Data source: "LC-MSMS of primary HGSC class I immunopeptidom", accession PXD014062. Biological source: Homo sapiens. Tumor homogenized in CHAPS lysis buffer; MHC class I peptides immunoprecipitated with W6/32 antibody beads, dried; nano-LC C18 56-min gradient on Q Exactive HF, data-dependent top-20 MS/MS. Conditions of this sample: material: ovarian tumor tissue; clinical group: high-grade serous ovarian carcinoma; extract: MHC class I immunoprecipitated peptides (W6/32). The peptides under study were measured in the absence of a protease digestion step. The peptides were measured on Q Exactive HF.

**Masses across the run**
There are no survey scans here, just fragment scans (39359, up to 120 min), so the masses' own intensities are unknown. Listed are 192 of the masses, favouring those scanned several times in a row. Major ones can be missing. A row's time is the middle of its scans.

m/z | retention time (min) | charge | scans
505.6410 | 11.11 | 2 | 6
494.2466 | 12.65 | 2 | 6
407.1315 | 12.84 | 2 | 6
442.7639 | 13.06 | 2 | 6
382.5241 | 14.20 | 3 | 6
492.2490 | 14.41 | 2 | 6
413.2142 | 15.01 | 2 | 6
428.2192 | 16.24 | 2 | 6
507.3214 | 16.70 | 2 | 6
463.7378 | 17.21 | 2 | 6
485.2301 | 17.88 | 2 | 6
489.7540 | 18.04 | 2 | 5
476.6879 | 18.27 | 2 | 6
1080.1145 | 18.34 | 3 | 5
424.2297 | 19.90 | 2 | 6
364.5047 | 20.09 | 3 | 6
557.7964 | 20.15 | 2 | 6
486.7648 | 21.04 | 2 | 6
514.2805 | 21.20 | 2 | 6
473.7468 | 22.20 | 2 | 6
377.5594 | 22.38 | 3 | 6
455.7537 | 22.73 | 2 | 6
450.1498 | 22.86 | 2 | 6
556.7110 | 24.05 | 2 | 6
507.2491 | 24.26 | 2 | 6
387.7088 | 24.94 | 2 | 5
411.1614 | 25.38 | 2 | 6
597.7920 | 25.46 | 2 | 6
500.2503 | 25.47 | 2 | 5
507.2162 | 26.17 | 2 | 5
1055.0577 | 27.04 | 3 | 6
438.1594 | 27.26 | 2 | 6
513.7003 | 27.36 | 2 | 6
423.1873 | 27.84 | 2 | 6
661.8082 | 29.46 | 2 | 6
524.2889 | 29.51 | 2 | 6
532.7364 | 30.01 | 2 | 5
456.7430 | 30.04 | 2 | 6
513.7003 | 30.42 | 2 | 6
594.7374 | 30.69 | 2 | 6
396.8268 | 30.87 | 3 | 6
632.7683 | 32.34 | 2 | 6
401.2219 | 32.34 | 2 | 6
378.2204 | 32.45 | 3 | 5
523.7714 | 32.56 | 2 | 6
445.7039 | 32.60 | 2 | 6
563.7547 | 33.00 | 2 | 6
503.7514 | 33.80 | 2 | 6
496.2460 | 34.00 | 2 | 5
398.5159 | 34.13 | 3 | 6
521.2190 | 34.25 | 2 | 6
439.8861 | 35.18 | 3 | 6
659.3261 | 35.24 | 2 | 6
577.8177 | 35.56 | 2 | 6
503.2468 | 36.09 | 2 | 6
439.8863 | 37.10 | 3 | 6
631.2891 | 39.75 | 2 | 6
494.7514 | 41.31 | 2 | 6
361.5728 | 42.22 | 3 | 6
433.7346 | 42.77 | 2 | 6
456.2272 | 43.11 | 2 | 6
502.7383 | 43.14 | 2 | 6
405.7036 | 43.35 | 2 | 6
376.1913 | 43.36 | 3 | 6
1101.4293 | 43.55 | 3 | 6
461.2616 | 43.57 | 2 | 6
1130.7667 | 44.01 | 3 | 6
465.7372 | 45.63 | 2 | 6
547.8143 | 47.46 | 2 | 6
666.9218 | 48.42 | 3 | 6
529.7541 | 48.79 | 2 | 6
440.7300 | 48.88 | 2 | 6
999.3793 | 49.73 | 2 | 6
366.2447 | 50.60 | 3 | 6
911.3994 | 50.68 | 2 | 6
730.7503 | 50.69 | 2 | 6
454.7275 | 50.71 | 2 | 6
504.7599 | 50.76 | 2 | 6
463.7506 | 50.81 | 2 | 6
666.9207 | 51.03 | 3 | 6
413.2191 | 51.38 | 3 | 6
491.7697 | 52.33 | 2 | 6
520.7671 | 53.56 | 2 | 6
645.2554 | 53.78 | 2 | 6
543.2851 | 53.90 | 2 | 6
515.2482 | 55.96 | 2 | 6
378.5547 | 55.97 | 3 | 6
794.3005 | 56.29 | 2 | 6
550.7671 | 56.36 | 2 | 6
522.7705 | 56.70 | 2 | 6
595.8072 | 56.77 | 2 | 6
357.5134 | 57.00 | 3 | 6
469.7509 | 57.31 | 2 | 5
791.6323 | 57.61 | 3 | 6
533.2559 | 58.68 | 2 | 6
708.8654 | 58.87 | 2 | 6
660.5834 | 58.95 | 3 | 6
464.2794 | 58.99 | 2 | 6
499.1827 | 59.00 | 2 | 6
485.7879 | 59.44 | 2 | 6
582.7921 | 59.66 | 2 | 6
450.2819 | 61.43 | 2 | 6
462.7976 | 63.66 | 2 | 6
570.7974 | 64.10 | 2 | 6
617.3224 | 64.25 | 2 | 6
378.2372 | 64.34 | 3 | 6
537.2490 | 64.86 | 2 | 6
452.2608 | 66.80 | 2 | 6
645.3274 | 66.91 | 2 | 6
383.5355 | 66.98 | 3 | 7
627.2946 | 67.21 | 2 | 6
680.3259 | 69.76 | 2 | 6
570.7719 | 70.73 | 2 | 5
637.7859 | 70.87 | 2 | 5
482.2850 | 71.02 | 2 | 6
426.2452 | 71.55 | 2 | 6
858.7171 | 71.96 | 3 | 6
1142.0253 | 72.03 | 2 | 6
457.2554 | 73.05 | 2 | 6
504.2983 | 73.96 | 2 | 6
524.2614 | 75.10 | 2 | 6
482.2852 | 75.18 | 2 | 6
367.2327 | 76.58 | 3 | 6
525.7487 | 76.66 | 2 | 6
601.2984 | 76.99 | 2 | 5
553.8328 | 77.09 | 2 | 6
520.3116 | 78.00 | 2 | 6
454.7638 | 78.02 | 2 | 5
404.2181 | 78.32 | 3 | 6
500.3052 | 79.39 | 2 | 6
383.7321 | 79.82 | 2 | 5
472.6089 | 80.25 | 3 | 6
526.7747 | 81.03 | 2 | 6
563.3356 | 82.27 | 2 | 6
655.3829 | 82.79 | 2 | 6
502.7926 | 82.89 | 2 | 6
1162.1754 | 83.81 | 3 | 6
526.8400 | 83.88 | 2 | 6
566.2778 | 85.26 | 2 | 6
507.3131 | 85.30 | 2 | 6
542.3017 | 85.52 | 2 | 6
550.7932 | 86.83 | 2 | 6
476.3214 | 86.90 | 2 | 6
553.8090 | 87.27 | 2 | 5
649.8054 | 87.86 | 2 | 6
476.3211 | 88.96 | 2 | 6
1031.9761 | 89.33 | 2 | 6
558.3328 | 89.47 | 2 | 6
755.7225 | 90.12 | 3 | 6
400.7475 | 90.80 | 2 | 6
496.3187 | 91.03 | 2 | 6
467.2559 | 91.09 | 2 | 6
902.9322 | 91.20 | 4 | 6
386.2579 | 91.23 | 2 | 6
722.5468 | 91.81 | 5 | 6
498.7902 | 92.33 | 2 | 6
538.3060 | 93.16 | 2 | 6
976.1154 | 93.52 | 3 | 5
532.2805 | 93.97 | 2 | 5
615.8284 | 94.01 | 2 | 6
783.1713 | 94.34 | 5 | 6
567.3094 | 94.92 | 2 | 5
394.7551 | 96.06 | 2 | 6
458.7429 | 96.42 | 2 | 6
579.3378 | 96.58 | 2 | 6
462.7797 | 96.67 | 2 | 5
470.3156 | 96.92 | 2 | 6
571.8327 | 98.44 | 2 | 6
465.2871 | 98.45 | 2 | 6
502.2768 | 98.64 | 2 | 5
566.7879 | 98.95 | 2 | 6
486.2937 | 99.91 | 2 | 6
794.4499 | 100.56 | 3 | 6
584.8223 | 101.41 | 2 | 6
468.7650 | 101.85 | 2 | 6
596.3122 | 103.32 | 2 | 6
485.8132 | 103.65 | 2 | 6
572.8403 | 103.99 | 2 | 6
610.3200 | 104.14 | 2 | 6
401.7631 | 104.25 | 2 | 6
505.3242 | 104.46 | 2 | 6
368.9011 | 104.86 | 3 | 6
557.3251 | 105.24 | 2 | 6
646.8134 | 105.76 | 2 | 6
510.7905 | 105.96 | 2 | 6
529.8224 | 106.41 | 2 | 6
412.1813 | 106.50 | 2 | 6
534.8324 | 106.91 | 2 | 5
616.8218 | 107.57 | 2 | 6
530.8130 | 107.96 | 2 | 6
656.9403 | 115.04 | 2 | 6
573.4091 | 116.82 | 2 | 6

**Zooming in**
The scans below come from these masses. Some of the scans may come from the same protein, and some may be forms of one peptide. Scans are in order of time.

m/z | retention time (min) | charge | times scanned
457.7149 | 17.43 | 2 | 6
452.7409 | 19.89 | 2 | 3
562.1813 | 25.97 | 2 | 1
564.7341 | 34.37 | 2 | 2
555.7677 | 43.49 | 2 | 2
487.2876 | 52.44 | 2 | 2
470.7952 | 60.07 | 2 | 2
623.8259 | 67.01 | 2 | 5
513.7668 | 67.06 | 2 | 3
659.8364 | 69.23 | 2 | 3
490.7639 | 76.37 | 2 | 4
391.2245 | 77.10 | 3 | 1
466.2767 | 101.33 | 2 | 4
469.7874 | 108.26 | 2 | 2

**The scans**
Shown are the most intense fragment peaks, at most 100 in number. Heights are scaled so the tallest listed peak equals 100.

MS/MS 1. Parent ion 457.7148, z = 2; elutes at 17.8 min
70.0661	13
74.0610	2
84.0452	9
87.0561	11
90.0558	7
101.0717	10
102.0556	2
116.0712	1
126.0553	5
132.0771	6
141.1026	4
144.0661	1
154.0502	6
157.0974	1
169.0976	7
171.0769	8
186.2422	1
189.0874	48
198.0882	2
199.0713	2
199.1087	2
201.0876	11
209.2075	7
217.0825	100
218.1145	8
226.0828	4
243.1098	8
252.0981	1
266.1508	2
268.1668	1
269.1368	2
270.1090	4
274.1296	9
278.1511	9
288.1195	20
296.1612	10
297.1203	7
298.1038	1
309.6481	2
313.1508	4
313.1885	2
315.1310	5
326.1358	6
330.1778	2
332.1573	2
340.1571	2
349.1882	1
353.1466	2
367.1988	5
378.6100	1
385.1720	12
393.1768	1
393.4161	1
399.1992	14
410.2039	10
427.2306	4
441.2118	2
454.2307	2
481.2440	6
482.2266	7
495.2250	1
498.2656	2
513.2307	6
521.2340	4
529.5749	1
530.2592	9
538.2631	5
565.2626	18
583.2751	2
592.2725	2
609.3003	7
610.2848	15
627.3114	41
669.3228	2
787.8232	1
Peak assignments:
| m/z | ion |
|---|---|
| 90.0558 | y_1 +A |
| 218.1145 | y_2 +Q |
| 332.1573 | y_3 +N |
| 530.2592 | y_5 +PT |
| 627.3114 | y_6 +P |
| 217.0825 | b_2 +SE |
| 288.1195 | b_3 +A |
| 385.1720 | b_4 +P |
| 482.2266 | b_5 +P |
| 583.2751 | b_6 +T |
| 201.0876 | y_2-NH3 |
| 315.1310 | y_3-NH3 |
| 513.2307 | y_5-NH3 |
| 609.3003 | y_6-H2O |
| 610.2848 | y_6-NH3 |
| 199.0713 | b_2-H2O |
| 270.1090 | b_3-H2O |
| 565.2626 | b_6-H2O |
| 189.0874 | a_2 |
| 454.2307 | a_5 |
| 141.1026 | int(AP-CO) |
| 169.0976 | int(AP) |
| 199.1087 | int(PT) |
| 243.1098 | int(NQ) |
| 266.1508 | int(APP) |
| 278.1511 | int(PPT-H2O) |
| 296.1612 | int(PPT) |
| 313.1508 | int(PTN) |
| 367.1988 | int(APPT) |
| 410.2039 | int(PPTN) |
| 441.2118 | int(PTNQ) |
| 538.2631 | int(PPTNQ) |
| 70.0661 | imm(P) |
| 74.0610 | imm(T) |
| 84.0452 | imm(E-H2O) |
| 87.0561 | imm(N) |
| 101.0717 | imm(Q) |
| 102.0556 | imm(E) |
Proposed peptide: SEAPPTNQA, 99%
Source protein: Melanoma-associated antigen D1 (MAGED1, Q9Y5V3)

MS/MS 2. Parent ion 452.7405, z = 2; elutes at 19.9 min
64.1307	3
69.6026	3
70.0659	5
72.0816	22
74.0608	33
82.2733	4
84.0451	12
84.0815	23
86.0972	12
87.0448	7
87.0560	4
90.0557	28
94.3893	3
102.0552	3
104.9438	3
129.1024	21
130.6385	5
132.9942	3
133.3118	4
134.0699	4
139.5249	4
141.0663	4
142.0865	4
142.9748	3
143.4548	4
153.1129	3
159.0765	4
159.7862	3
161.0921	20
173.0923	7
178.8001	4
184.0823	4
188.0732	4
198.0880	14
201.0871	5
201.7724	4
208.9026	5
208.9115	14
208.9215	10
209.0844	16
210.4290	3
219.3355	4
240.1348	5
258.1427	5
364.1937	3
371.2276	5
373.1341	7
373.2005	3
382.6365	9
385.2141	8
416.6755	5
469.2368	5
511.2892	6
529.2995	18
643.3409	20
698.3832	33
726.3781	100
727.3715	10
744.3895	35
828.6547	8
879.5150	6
Peak assignments:
| m/z | ion |
|---|---|
| 90.0557 | y_1 +A |
| 161.0921 | y_2 +A |
| 258.1427 | b_2 +KE |
| 371.2276 | b_3 +L |
| 529.2995 | b_5 +SA |
| 643.3409 | b_6 +N |
| 744.3895 | b_7 +T |
| 240.1348 | b_2-H2O |
| 511.2892 | b_5-H2O |
| 726.3781 | b_7-H2O |
| 727.3715 | b_7-NH3 |
| 141.0663 | int(SA-H2O) |
| 159.0765 | int(SA) |
| 173.0923 | int(TA) |
| 74.0608 | imm(T) |
| 84.0451 | imm(E-H2O) |
| 84.0815 | imm(K-NH3) |
| 86.0972 | imm(L/I) |
| 87.0560 | imm(N) |
| 102.0552 | imm(E) |
Proposed peptide: KELSANTAA, 99%
Source protein: Sorting nexin-2 (SNX2, O60749)

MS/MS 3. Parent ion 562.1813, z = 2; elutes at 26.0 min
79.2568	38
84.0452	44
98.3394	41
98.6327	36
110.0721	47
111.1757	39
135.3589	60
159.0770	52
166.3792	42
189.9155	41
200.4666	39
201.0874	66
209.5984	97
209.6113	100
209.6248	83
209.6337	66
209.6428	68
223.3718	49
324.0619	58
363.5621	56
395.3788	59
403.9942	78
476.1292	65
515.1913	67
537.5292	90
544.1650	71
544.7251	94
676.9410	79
Peak assignments: nothing assigned
Proposed peptide: no confident match

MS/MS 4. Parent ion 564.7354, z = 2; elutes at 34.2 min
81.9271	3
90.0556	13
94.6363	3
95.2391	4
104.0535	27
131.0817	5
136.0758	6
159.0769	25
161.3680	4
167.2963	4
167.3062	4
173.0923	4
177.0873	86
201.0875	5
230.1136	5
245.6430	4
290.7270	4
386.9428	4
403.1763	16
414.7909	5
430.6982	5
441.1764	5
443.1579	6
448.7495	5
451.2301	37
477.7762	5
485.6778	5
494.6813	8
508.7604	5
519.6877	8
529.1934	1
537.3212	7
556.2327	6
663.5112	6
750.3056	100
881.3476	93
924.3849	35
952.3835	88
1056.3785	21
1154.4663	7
Peak assignments:
| m/z | ion |
|---|---|
| 90.0556 | y_1 +A |
| 177.0873 | y_2 +S |
| 201.0875 | b_2 +AE |
| 750.3056 | b_6 |
| 881.3476 | b_7 +M |
| 441.1764 | b_7++ |
| 952.3835 | b_8 +A |
| 159.0769 | y_2-H2O |
| 230.1136 | y_3-H2O |
| 173.0923 | a_2 |
| 924.3849 | a_8 |
| 104.0535 | imm(M) |
| 136.0758 | imm(Y) |
Proposed peptide: AERYDDMASA, 99%
Source protein: 14-3-3 protein eta (YWHAH, Q04917)

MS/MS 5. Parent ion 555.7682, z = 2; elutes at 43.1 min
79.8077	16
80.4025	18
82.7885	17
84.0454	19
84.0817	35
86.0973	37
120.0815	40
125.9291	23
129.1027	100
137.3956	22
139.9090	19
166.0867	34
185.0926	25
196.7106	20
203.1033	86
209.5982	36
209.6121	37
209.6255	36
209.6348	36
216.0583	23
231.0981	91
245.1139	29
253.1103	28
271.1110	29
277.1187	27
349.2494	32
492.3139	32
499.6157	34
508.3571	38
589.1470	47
Peak assignments: nothing assigned
Proposed peptide: no reliable match

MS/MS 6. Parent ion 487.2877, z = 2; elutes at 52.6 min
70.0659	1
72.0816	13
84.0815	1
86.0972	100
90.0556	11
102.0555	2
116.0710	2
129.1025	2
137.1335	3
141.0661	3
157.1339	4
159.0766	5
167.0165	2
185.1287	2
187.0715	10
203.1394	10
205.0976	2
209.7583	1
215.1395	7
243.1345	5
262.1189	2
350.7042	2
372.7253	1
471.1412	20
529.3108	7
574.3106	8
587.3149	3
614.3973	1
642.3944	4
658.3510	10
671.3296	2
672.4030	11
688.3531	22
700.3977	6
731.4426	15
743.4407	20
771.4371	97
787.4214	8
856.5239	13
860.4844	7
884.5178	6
Peak assignments:
| m/z | ion |
|---|---|
| 90.0556 | y_1 +A |
| 203.1394 | y_2 +I |
| 731.4426 | y_7 |
| 860.4844 | y_8 +E |
| 243.1345 | b_2 +IE |
| 587.3149 | b_5 +SRT |
| 700.3977 | b_6 +L |
| 350.7042 | b_6++ |
| 771.4371 | b_7 +A |
| 884.5178 | b_8 +I |
| 185.1287 | y_2-H2O |
| 215.1395 | a_2 |
| 672.4030 | a_6 |
| 743.4407 | a_7 |
| 856.5239 | a_8 |
| 86.0972 | imm(L/I) |
| 102.0555 | imm(E) |
Proposed peptide: IESRTLAIA, 99%
Source protein: Perilipin-2 (PLIN2, Q99541)

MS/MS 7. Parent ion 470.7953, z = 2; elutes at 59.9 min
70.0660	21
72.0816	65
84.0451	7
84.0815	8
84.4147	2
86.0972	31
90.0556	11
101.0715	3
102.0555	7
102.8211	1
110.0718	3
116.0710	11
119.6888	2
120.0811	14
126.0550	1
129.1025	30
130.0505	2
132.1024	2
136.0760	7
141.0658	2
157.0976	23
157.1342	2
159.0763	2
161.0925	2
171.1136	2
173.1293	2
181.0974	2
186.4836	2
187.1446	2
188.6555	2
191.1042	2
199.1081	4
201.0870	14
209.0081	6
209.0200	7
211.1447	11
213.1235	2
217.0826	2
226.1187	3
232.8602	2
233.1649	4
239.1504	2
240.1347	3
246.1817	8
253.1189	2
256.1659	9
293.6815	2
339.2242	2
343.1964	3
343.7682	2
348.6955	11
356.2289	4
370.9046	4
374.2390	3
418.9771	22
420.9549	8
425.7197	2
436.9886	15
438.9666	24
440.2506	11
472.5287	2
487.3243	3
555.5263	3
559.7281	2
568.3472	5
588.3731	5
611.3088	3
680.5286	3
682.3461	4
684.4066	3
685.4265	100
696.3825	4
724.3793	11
Peak assignments:
| m/z | ion |
|---|---|
| 246.1817 | y_2 +KV |
| 374.2390 | y_3 +Q |
| 487.3243 | y_4 +I |
| 588.3731 | y_5 +T |
| 685.4265 | y_6 +P |
| 157.0976 | b_2 +GV |
| 256.1659 | b_3 +V |
| 356.2289 | y_3-H2O |
| 129.1025 | a_2 |
| 171.1136 | int(PT-CO) |
| 181.0974 | int(PT-H2O) |
| 199.1081 | int(PT) |
| 343.1964 | int(TIQ) |
| 440.2506 | int(PTIQ) |
| 568.3472 | int(PTIQK) |
| 70.0660 | imm(P) |
| 72.0816 | imm(V) |
| 84.0451 | imm(Q-NH3) |
| 84.0815 | imm(K-NH3) |
| 86.0972 | imm(L/I) |
| 101.0715 | imm(Q) |
Proposed peptide: GVVPTIQKV, 99%
Source protein: Receptor for retinol uptake STRA6 (STRA6, Q9BX79)

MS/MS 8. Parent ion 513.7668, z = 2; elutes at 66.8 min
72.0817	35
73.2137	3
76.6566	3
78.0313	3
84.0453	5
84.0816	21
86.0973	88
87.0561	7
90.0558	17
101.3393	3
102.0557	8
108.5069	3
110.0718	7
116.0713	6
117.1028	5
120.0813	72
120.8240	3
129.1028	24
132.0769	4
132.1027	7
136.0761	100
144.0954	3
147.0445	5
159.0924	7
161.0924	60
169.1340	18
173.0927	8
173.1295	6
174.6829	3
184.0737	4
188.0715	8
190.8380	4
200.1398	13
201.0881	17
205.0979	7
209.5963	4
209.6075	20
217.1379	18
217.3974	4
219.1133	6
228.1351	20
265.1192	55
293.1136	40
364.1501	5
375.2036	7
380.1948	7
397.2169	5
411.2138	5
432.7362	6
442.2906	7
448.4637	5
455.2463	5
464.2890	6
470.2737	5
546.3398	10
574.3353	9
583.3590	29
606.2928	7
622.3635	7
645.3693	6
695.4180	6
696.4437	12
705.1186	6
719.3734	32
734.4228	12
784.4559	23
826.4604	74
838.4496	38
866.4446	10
Peak assignments:
| m/z | ion |
|---|---|
| 90.0558 | y_1 +A |
| 161.0924 | y_2 +A |
| 734.4228 | y_7 |
| 293.1136 | b_2 +YE |
| 364.1501 | b_3 +A |
| 606.2928 | b_5 +KN |
| 719.3734 | b_6 +L |
| 866.4446 | b_7 +F |
| 265.1192 | a_2 |
| 838.4496 | a_7 |
| 173.0927 | int(EA-CO) |
| 200.1398 | int(AK) |
| 201.0881 | int(EA) |
| 219.1133 | int(FA) |
| 228.1351 | int(NL) |
| 375.2036 | int(NLF) |
| 84.0453 | imm(E-H2O) |
| 84.0816 | imm(K-NH3) |
| 86.0973 | imm(L/I) |
| 87.0561 | imm(N) |
| 102.0557 | imm(E) |
| 120.0813 | imm(F) |
| 136.0761 | imm(Y) |
Proposed peptide: YEAKNLFAA, 99%
Source protein: Rab11 family-interacting protein 4 (RAB11FIP4, Q86YS3)

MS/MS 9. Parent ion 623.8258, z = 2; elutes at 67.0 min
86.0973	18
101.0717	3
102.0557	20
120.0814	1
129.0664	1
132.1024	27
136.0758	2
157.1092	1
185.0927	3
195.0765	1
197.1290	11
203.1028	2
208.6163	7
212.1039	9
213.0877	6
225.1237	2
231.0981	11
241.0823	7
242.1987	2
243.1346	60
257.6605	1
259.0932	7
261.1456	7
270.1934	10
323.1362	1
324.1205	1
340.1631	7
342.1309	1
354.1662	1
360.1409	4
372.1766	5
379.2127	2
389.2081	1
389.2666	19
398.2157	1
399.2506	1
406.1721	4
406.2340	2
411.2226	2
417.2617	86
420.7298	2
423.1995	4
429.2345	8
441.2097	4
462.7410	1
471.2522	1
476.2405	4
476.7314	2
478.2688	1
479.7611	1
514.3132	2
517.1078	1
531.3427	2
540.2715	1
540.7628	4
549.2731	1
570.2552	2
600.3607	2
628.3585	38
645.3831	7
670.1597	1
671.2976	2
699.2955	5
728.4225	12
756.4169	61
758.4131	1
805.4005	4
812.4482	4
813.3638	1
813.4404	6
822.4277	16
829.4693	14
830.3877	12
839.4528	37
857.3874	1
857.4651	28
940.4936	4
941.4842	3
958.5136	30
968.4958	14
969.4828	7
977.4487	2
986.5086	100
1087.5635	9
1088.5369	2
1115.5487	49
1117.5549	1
Peak assignments:
| m/z | ion |
|---|---|
| 132.1024 | y_1 +L |
| 261.1456 | y_2 +E |
| 830.3877 | y_7 |
| 270.1934 | b_2 +RI |
| 417.2617 | b_3 +F |
| 514.3132 | b_4 +P |
| 628.3585 | b_5 +N |
| 756.4169 | b_6 +Q |
| 857.4651 | b_7 +T |
| 429.2345 | b_7++ |
| 986.5086 | b_8 +E |
| 1115.5487 | b_9 +E |
| 243.1346 | y_2-H2O |
| 372.1766 | y_3-H2O |
| 813.3638 | y_7-NH3 |
| 399.2506 | b_3-H2O |
| 839.4528 | b_7-H2O |
| 968.4958 | b_8-H2O |
| 969.4828 | b_8-NH3 |
| 549.2731 | b_9-H2O++ |
| 242.1987 | a_2 |
| 389.2666 | a_3 |
| 600.3607 | a_5 |
| 728.4225 | a_6 |
| 829.4693 | a_7 |
| 958.5136 | a_8 |
| 203.1028 | int(TE-CO) |
| 212.1039 | int(PN) |
| 213.0877 | int(TE-H2O) |
| 231.0981 | int(TE) |
| 241.0823 | int(EE-H2O) |
| 259.0932 | int(EE) |
| 340.1631 | int(PNQ) |
| 342.1309 | int(TEE-H2O) |
| 360.1409 | int(TEE) |
| 441.2097 | int(PNQT) |
| 570.2552 | int(PNQTE) |
| 699.2955 | int(PNQTEE) |
| 86.0973 | imm(L/I) |
| 101.0717 | imm(Q) |
| 102.0557 | imm(E) |
| 120.0814 | imm(F) |
Proposed peptide: RIFPNQTEEL, 99%
Source protein: Male-enhanced antigen 1 (MEA1, Q16626)

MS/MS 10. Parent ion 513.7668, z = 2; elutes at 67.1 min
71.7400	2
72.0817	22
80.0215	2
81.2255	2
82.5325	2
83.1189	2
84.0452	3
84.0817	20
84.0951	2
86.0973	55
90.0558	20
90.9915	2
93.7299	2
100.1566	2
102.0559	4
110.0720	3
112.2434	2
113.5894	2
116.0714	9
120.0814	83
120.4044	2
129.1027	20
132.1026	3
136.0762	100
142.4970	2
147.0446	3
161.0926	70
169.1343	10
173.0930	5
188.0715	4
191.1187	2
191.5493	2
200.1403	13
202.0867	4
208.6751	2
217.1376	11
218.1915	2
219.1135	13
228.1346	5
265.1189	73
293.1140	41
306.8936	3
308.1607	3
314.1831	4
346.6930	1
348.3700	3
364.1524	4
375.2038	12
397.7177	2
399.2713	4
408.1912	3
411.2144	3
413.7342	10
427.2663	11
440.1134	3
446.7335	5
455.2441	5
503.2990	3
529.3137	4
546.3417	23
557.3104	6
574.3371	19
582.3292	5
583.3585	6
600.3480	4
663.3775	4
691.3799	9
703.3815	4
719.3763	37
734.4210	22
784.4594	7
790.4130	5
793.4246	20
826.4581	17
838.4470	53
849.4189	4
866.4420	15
The same precursor as scan 8 and at about the same time. Shared peaks include that scan's b_2, b_3, b_6, b_7, y_1, y_2 and y_7.
Peak assignments:
| m/z | ion |
|---|---|
| 90.0558 | y_1 +A |
| 161.0926 | y_2 +A |
| 308.1607 | y_3 +F |
| 663.3775 | y_6 +KNL |
| 734.4210 | y_7 +A |
| 293.1140 | b_2 +YE |
| 364.1524 | b_3 +A |
| 719.3763 | b_6 +KNL |
| 866.4420 | b_7 +F |
| 849.4189 | b_7-NH3 |
| 265.1189 | a_2 |
| 691.3799 | a_6 |
| 838.4470 | a_7 |
| 191.1187 | int(FA-CO) |
| 200.1403 | int(AK) |
| 219.1135 | int(FA) |
| 228.1346 | int(NL) |
| 314.1831 | int(AKN) |
| 375.2038 | int(NLF) |
| 427.2663 | int(AKNL) |
| 503.2990 | int(KNLF) |
| 84.0452 | imm(E-H2O) |
| 84.0817 | imm(K-NH3) |
| 86.0973 | imm(L/I) |
| 102.0559 | imm(E) |
| 120.0814 | imm(F) |
| 136.0762 | imm(Y) |
Proposed peptide: YEAKNLFAA, 99%
Source protein: Rab11 family-interacting protein 4 (RAB11FIP4, Q86YS3)

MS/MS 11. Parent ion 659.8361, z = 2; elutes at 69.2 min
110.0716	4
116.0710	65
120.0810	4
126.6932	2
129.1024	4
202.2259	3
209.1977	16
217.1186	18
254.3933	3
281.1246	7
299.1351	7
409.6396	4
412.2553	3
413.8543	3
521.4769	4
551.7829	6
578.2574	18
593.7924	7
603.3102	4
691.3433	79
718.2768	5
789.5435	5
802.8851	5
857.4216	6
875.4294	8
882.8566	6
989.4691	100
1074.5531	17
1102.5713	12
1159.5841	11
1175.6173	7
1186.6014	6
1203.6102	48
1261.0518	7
Peak assignments:
| m/z | ion |
|---|---|
| 116.0710 | y_1 +P |
| 217.1186 | y_2 +T |
| 578.2574 | b_4 |
| 691.3433 | b_5 +I |
| 875.4294 | b_7 +PS |
| 989.4691 | b_8 +N |
| 551.7829 | b_9++ +L |
| 1203.6102 | b_10 +T |
| 857.4216 | b_7-H2O |
| 593.7924 | b_10-NH3++ |
| 1175.6173 | a_10 |
| 281.1246 | int(PSN-H2O) |
| 299.1351 | int(PSN) |
Proposed peptide: REYEIPSNLTP, 99%
Source protein: Nuclear pore complex protein Nup133 (NUP133, Q8WUM0)

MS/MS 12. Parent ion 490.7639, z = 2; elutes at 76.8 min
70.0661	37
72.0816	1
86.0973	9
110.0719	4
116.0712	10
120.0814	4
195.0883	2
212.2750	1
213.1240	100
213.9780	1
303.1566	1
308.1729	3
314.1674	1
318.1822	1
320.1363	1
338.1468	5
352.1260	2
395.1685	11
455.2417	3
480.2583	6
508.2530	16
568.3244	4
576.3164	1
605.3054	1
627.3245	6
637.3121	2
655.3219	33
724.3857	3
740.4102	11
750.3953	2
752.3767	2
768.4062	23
Peak assignments:
| m/z | ion |
|---|---|
| 116.0712 | y_1 +P |
| 213.1240 | y_2 +P |
| 455.2417 | y_8++ |
| 338.1468 | b_3 +AEH |
| 395.1685 | b_4 +G |
| 508.2530 | b_5 +I |
| 655.3219 | b_6 +F |
| 768.4062 | b_7 +L |
| 320.1363 | b_3-H2O |
| 637.3121 | b_6-H2O |
| 750.3953 | b_7-H2O |
| 480.2583 | a_5 |
| 627.3245 | a_6 |
| 740.4102 | a_7 |
| 195.0883 | int(HG) |
| 308.1729 | int(HGI) |
| 318.1822 | int(GIF) |
| 70.0661 | imm(P) |
| 86.0973 | imm(L/I) |
| 110.0719 | imm(H) |
| 120.0814 | imm(F) |
Proposed peptide: AEHGIFLPP, 99%
Source protein: Cilia- and flagella-associated protein 298 (CFAP298, P57076)

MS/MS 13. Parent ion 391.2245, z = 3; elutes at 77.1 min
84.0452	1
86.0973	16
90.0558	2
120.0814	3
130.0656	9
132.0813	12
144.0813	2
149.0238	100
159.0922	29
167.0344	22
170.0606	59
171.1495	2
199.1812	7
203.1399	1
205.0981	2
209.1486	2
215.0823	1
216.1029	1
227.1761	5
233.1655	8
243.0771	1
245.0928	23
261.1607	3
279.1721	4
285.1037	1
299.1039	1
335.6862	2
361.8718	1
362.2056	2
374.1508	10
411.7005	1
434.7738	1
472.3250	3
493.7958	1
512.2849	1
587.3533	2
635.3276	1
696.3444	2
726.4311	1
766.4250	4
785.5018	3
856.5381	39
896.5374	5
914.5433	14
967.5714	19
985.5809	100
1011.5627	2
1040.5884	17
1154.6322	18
Peak assignments:
| m/z | ion |
|---|---|
| 90.0558 | y_1 +A |
| 203.1399 | y_2 +L |
| 472.3250 | y_4 +RL |
| 587.3533 | y_5 +D |
| 856.5381 | y_7 +IR |
| 985.5809 | y_8 +E |
| 726.4311 | y_6-NH3 |
| 967.5714 | y_8-H2O |
| 84.0452 | imm(E-H2O) |
| 86.0973 | imm(L/I) |
| 159.0922 | imm(W) |
Proposed peptide: WEIRDRLLA, 99%
Source protein: Paired box protein Pax-8 (PAX8, Q06710) (or a close relative)

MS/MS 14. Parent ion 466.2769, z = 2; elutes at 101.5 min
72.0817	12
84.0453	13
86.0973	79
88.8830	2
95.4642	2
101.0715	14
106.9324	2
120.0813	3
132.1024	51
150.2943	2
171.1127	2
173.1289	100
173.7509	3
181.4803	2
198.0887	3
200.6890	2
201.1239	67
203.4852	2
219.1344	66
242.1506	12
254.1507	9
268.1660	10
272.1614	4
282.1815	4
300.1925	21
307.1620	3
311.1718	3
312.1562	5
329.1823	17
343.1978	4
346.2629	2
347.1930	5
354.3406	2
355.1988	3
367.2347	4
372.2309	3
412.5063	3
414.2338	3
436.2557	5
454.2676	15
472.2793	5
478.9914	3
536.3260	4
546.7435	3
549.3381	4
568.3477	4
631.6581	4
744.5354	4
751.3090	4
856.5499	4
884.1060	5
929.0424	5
Peak assignments:
| m/z | ion |
|---|---|
| 132.1024 | y_1 +L |
| 219.1344 | y_2 +S |
| 347.1930 | y_3 +Q |
| 201.1239 | b_2 +SL |
| 300.1925 | b_3 +V |
| 472.2793 | b_5 +AT |
| 329.1823 | y_3-H2O |
| 282.1815 | b_3-H2O |
| 454.2676 | b_5-H2O |
| 173.1289 | a_2 |
| 171.1127 | int(VA) |
| 242.1506 | int(LQ) |
| 254.1507 | int(VAT-H2O) |
| 272.1614 | int(VAT) |
| 343.1978 | int(TLQ) |
| 414.2338 | int(ATLQ) |
| 72.0817 | imm(V) |
| 84.0453 | imm(Q-NH3) |
| 86.0973 | imm(L/I) |
| 101.0715 | imm(Q) |
Proposed peptide: SLVATLQSL, 90%
Source protein: Interferon alpha-inducible protein 27, mitochondrial (IFI27, P40305)

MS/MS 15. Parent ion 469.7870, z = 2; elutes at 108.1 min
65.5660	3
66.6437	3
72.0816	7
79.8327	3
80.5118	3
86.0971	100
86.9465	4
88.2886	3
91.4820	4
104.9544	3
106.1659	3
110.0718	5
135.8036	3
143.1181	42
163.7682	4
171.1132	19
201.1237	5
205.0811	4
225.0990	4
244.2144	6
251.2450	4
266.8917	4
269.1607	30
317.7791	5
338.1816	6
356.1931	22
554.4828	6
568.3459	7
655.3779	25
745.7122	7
Peak assignments:
| m/z | ion |
|---|---|
| 269.1607 | y_2 +HL |
| 356.1931 | y_3 +S |
| 568.3459 | y_5 +VI |
| 655.3779 | y_6 +S |
| 171.1132 | b_2 +GI |
| 338.1816 | y_3-H2O |
| 143.1181 | a_2 |
| 201.1237 | int(IS) |
| 225.0990 | int(SH) |
| 72.0816 | imm(V) |
| 86.0971 | imm(L/I) |
| 110.0718 | imm(H) |
Proposed peptide: GIISVISHL, 85%; alternatively GLISVLHIS, 15%
Source protein: Transmembrane domain-containing protein TMIGD3 (TMIGD3, P0DMS9)

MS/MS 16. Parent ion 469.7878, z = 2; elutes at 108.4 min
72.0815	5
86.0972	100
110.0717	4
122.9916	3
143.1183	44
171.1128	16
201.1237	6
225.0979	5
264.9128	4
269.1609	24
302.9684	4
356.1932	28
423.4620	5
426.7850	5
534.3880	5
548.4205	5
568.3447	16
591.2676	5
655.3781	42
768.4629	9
The same precursor as scan 15 and at about the same time. The peaks in common include scan 15's b_2, y_2, y_3, y_5 and y_6.
Peak assignments:
| m/z | ion |
|---|---|
| 269.1609 | y_2 +HL |
| 356.1932 | y_3 +S |
| 568.3447 | y_5 +VI |
| 655.3781 | y_6 +S |
| 768.4629 | y_7 +I |
| 171.1128 | b_2 +GI |
| 143.1183 | a_2 |
| 201.1237 | int(IS) |
| 225.0979 | int(SH) |
| 72.0815 | imm(V) |
| 86.0972 | imm(L/I) |
| 110.0717 | imm(H) |
Proposed peptide: GIISVISHL, 90%; alternatively GLISVLHIS, 10%
Source protein: Transmembrane domain-containing protein TMIGD3 (TMIGD3, P0DMS9)

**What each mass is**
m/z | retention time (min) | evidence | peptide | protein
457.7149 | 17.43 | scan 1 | SEAPPTNQA | MAGED1
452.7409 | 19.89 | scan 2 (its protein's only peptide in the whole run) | KELSANTAA | SNX2 (rests on one peptide)
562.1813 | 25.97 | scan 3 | not assigned | -
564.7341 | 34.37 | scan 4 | AERYDDMASA | YWHAH
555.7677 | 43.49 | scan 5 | not assigned | -
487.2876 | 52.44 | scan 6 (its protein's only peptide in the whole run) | IESRTLAIA | PLIN2 (rests on one peptide)
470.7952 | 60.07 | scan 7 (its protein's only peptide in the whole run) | GVVPTIQKV | STRA6 (rests on one peptide)
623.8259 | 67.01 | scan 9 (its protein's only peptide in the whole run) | RIFPNQTEEL | MEA1 (rests on one peptide)
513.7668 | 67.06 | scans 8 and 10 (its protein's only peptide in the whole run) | YEAKNLFAA | RAB11FIP4 (rests on one peptide)
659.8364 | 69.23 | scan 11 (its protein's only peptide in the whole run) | REYEIPSNLTP | NUP133 (rests on one peptide)
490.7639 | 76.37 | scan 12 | AEHGIFLPP | CFAP298
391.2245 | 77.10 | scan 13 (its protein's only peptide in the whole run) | WEIRDRLLA | PAX8 (or a close relative) (rests on one peptide)
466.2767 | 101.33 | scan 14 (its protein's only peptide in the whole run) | SLVATLQSL | IFI27 (rests on one peptide)
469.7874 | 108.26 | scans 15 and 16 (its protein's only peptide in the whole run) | GIISVISHL | TMIGD3 (rests on one peptide)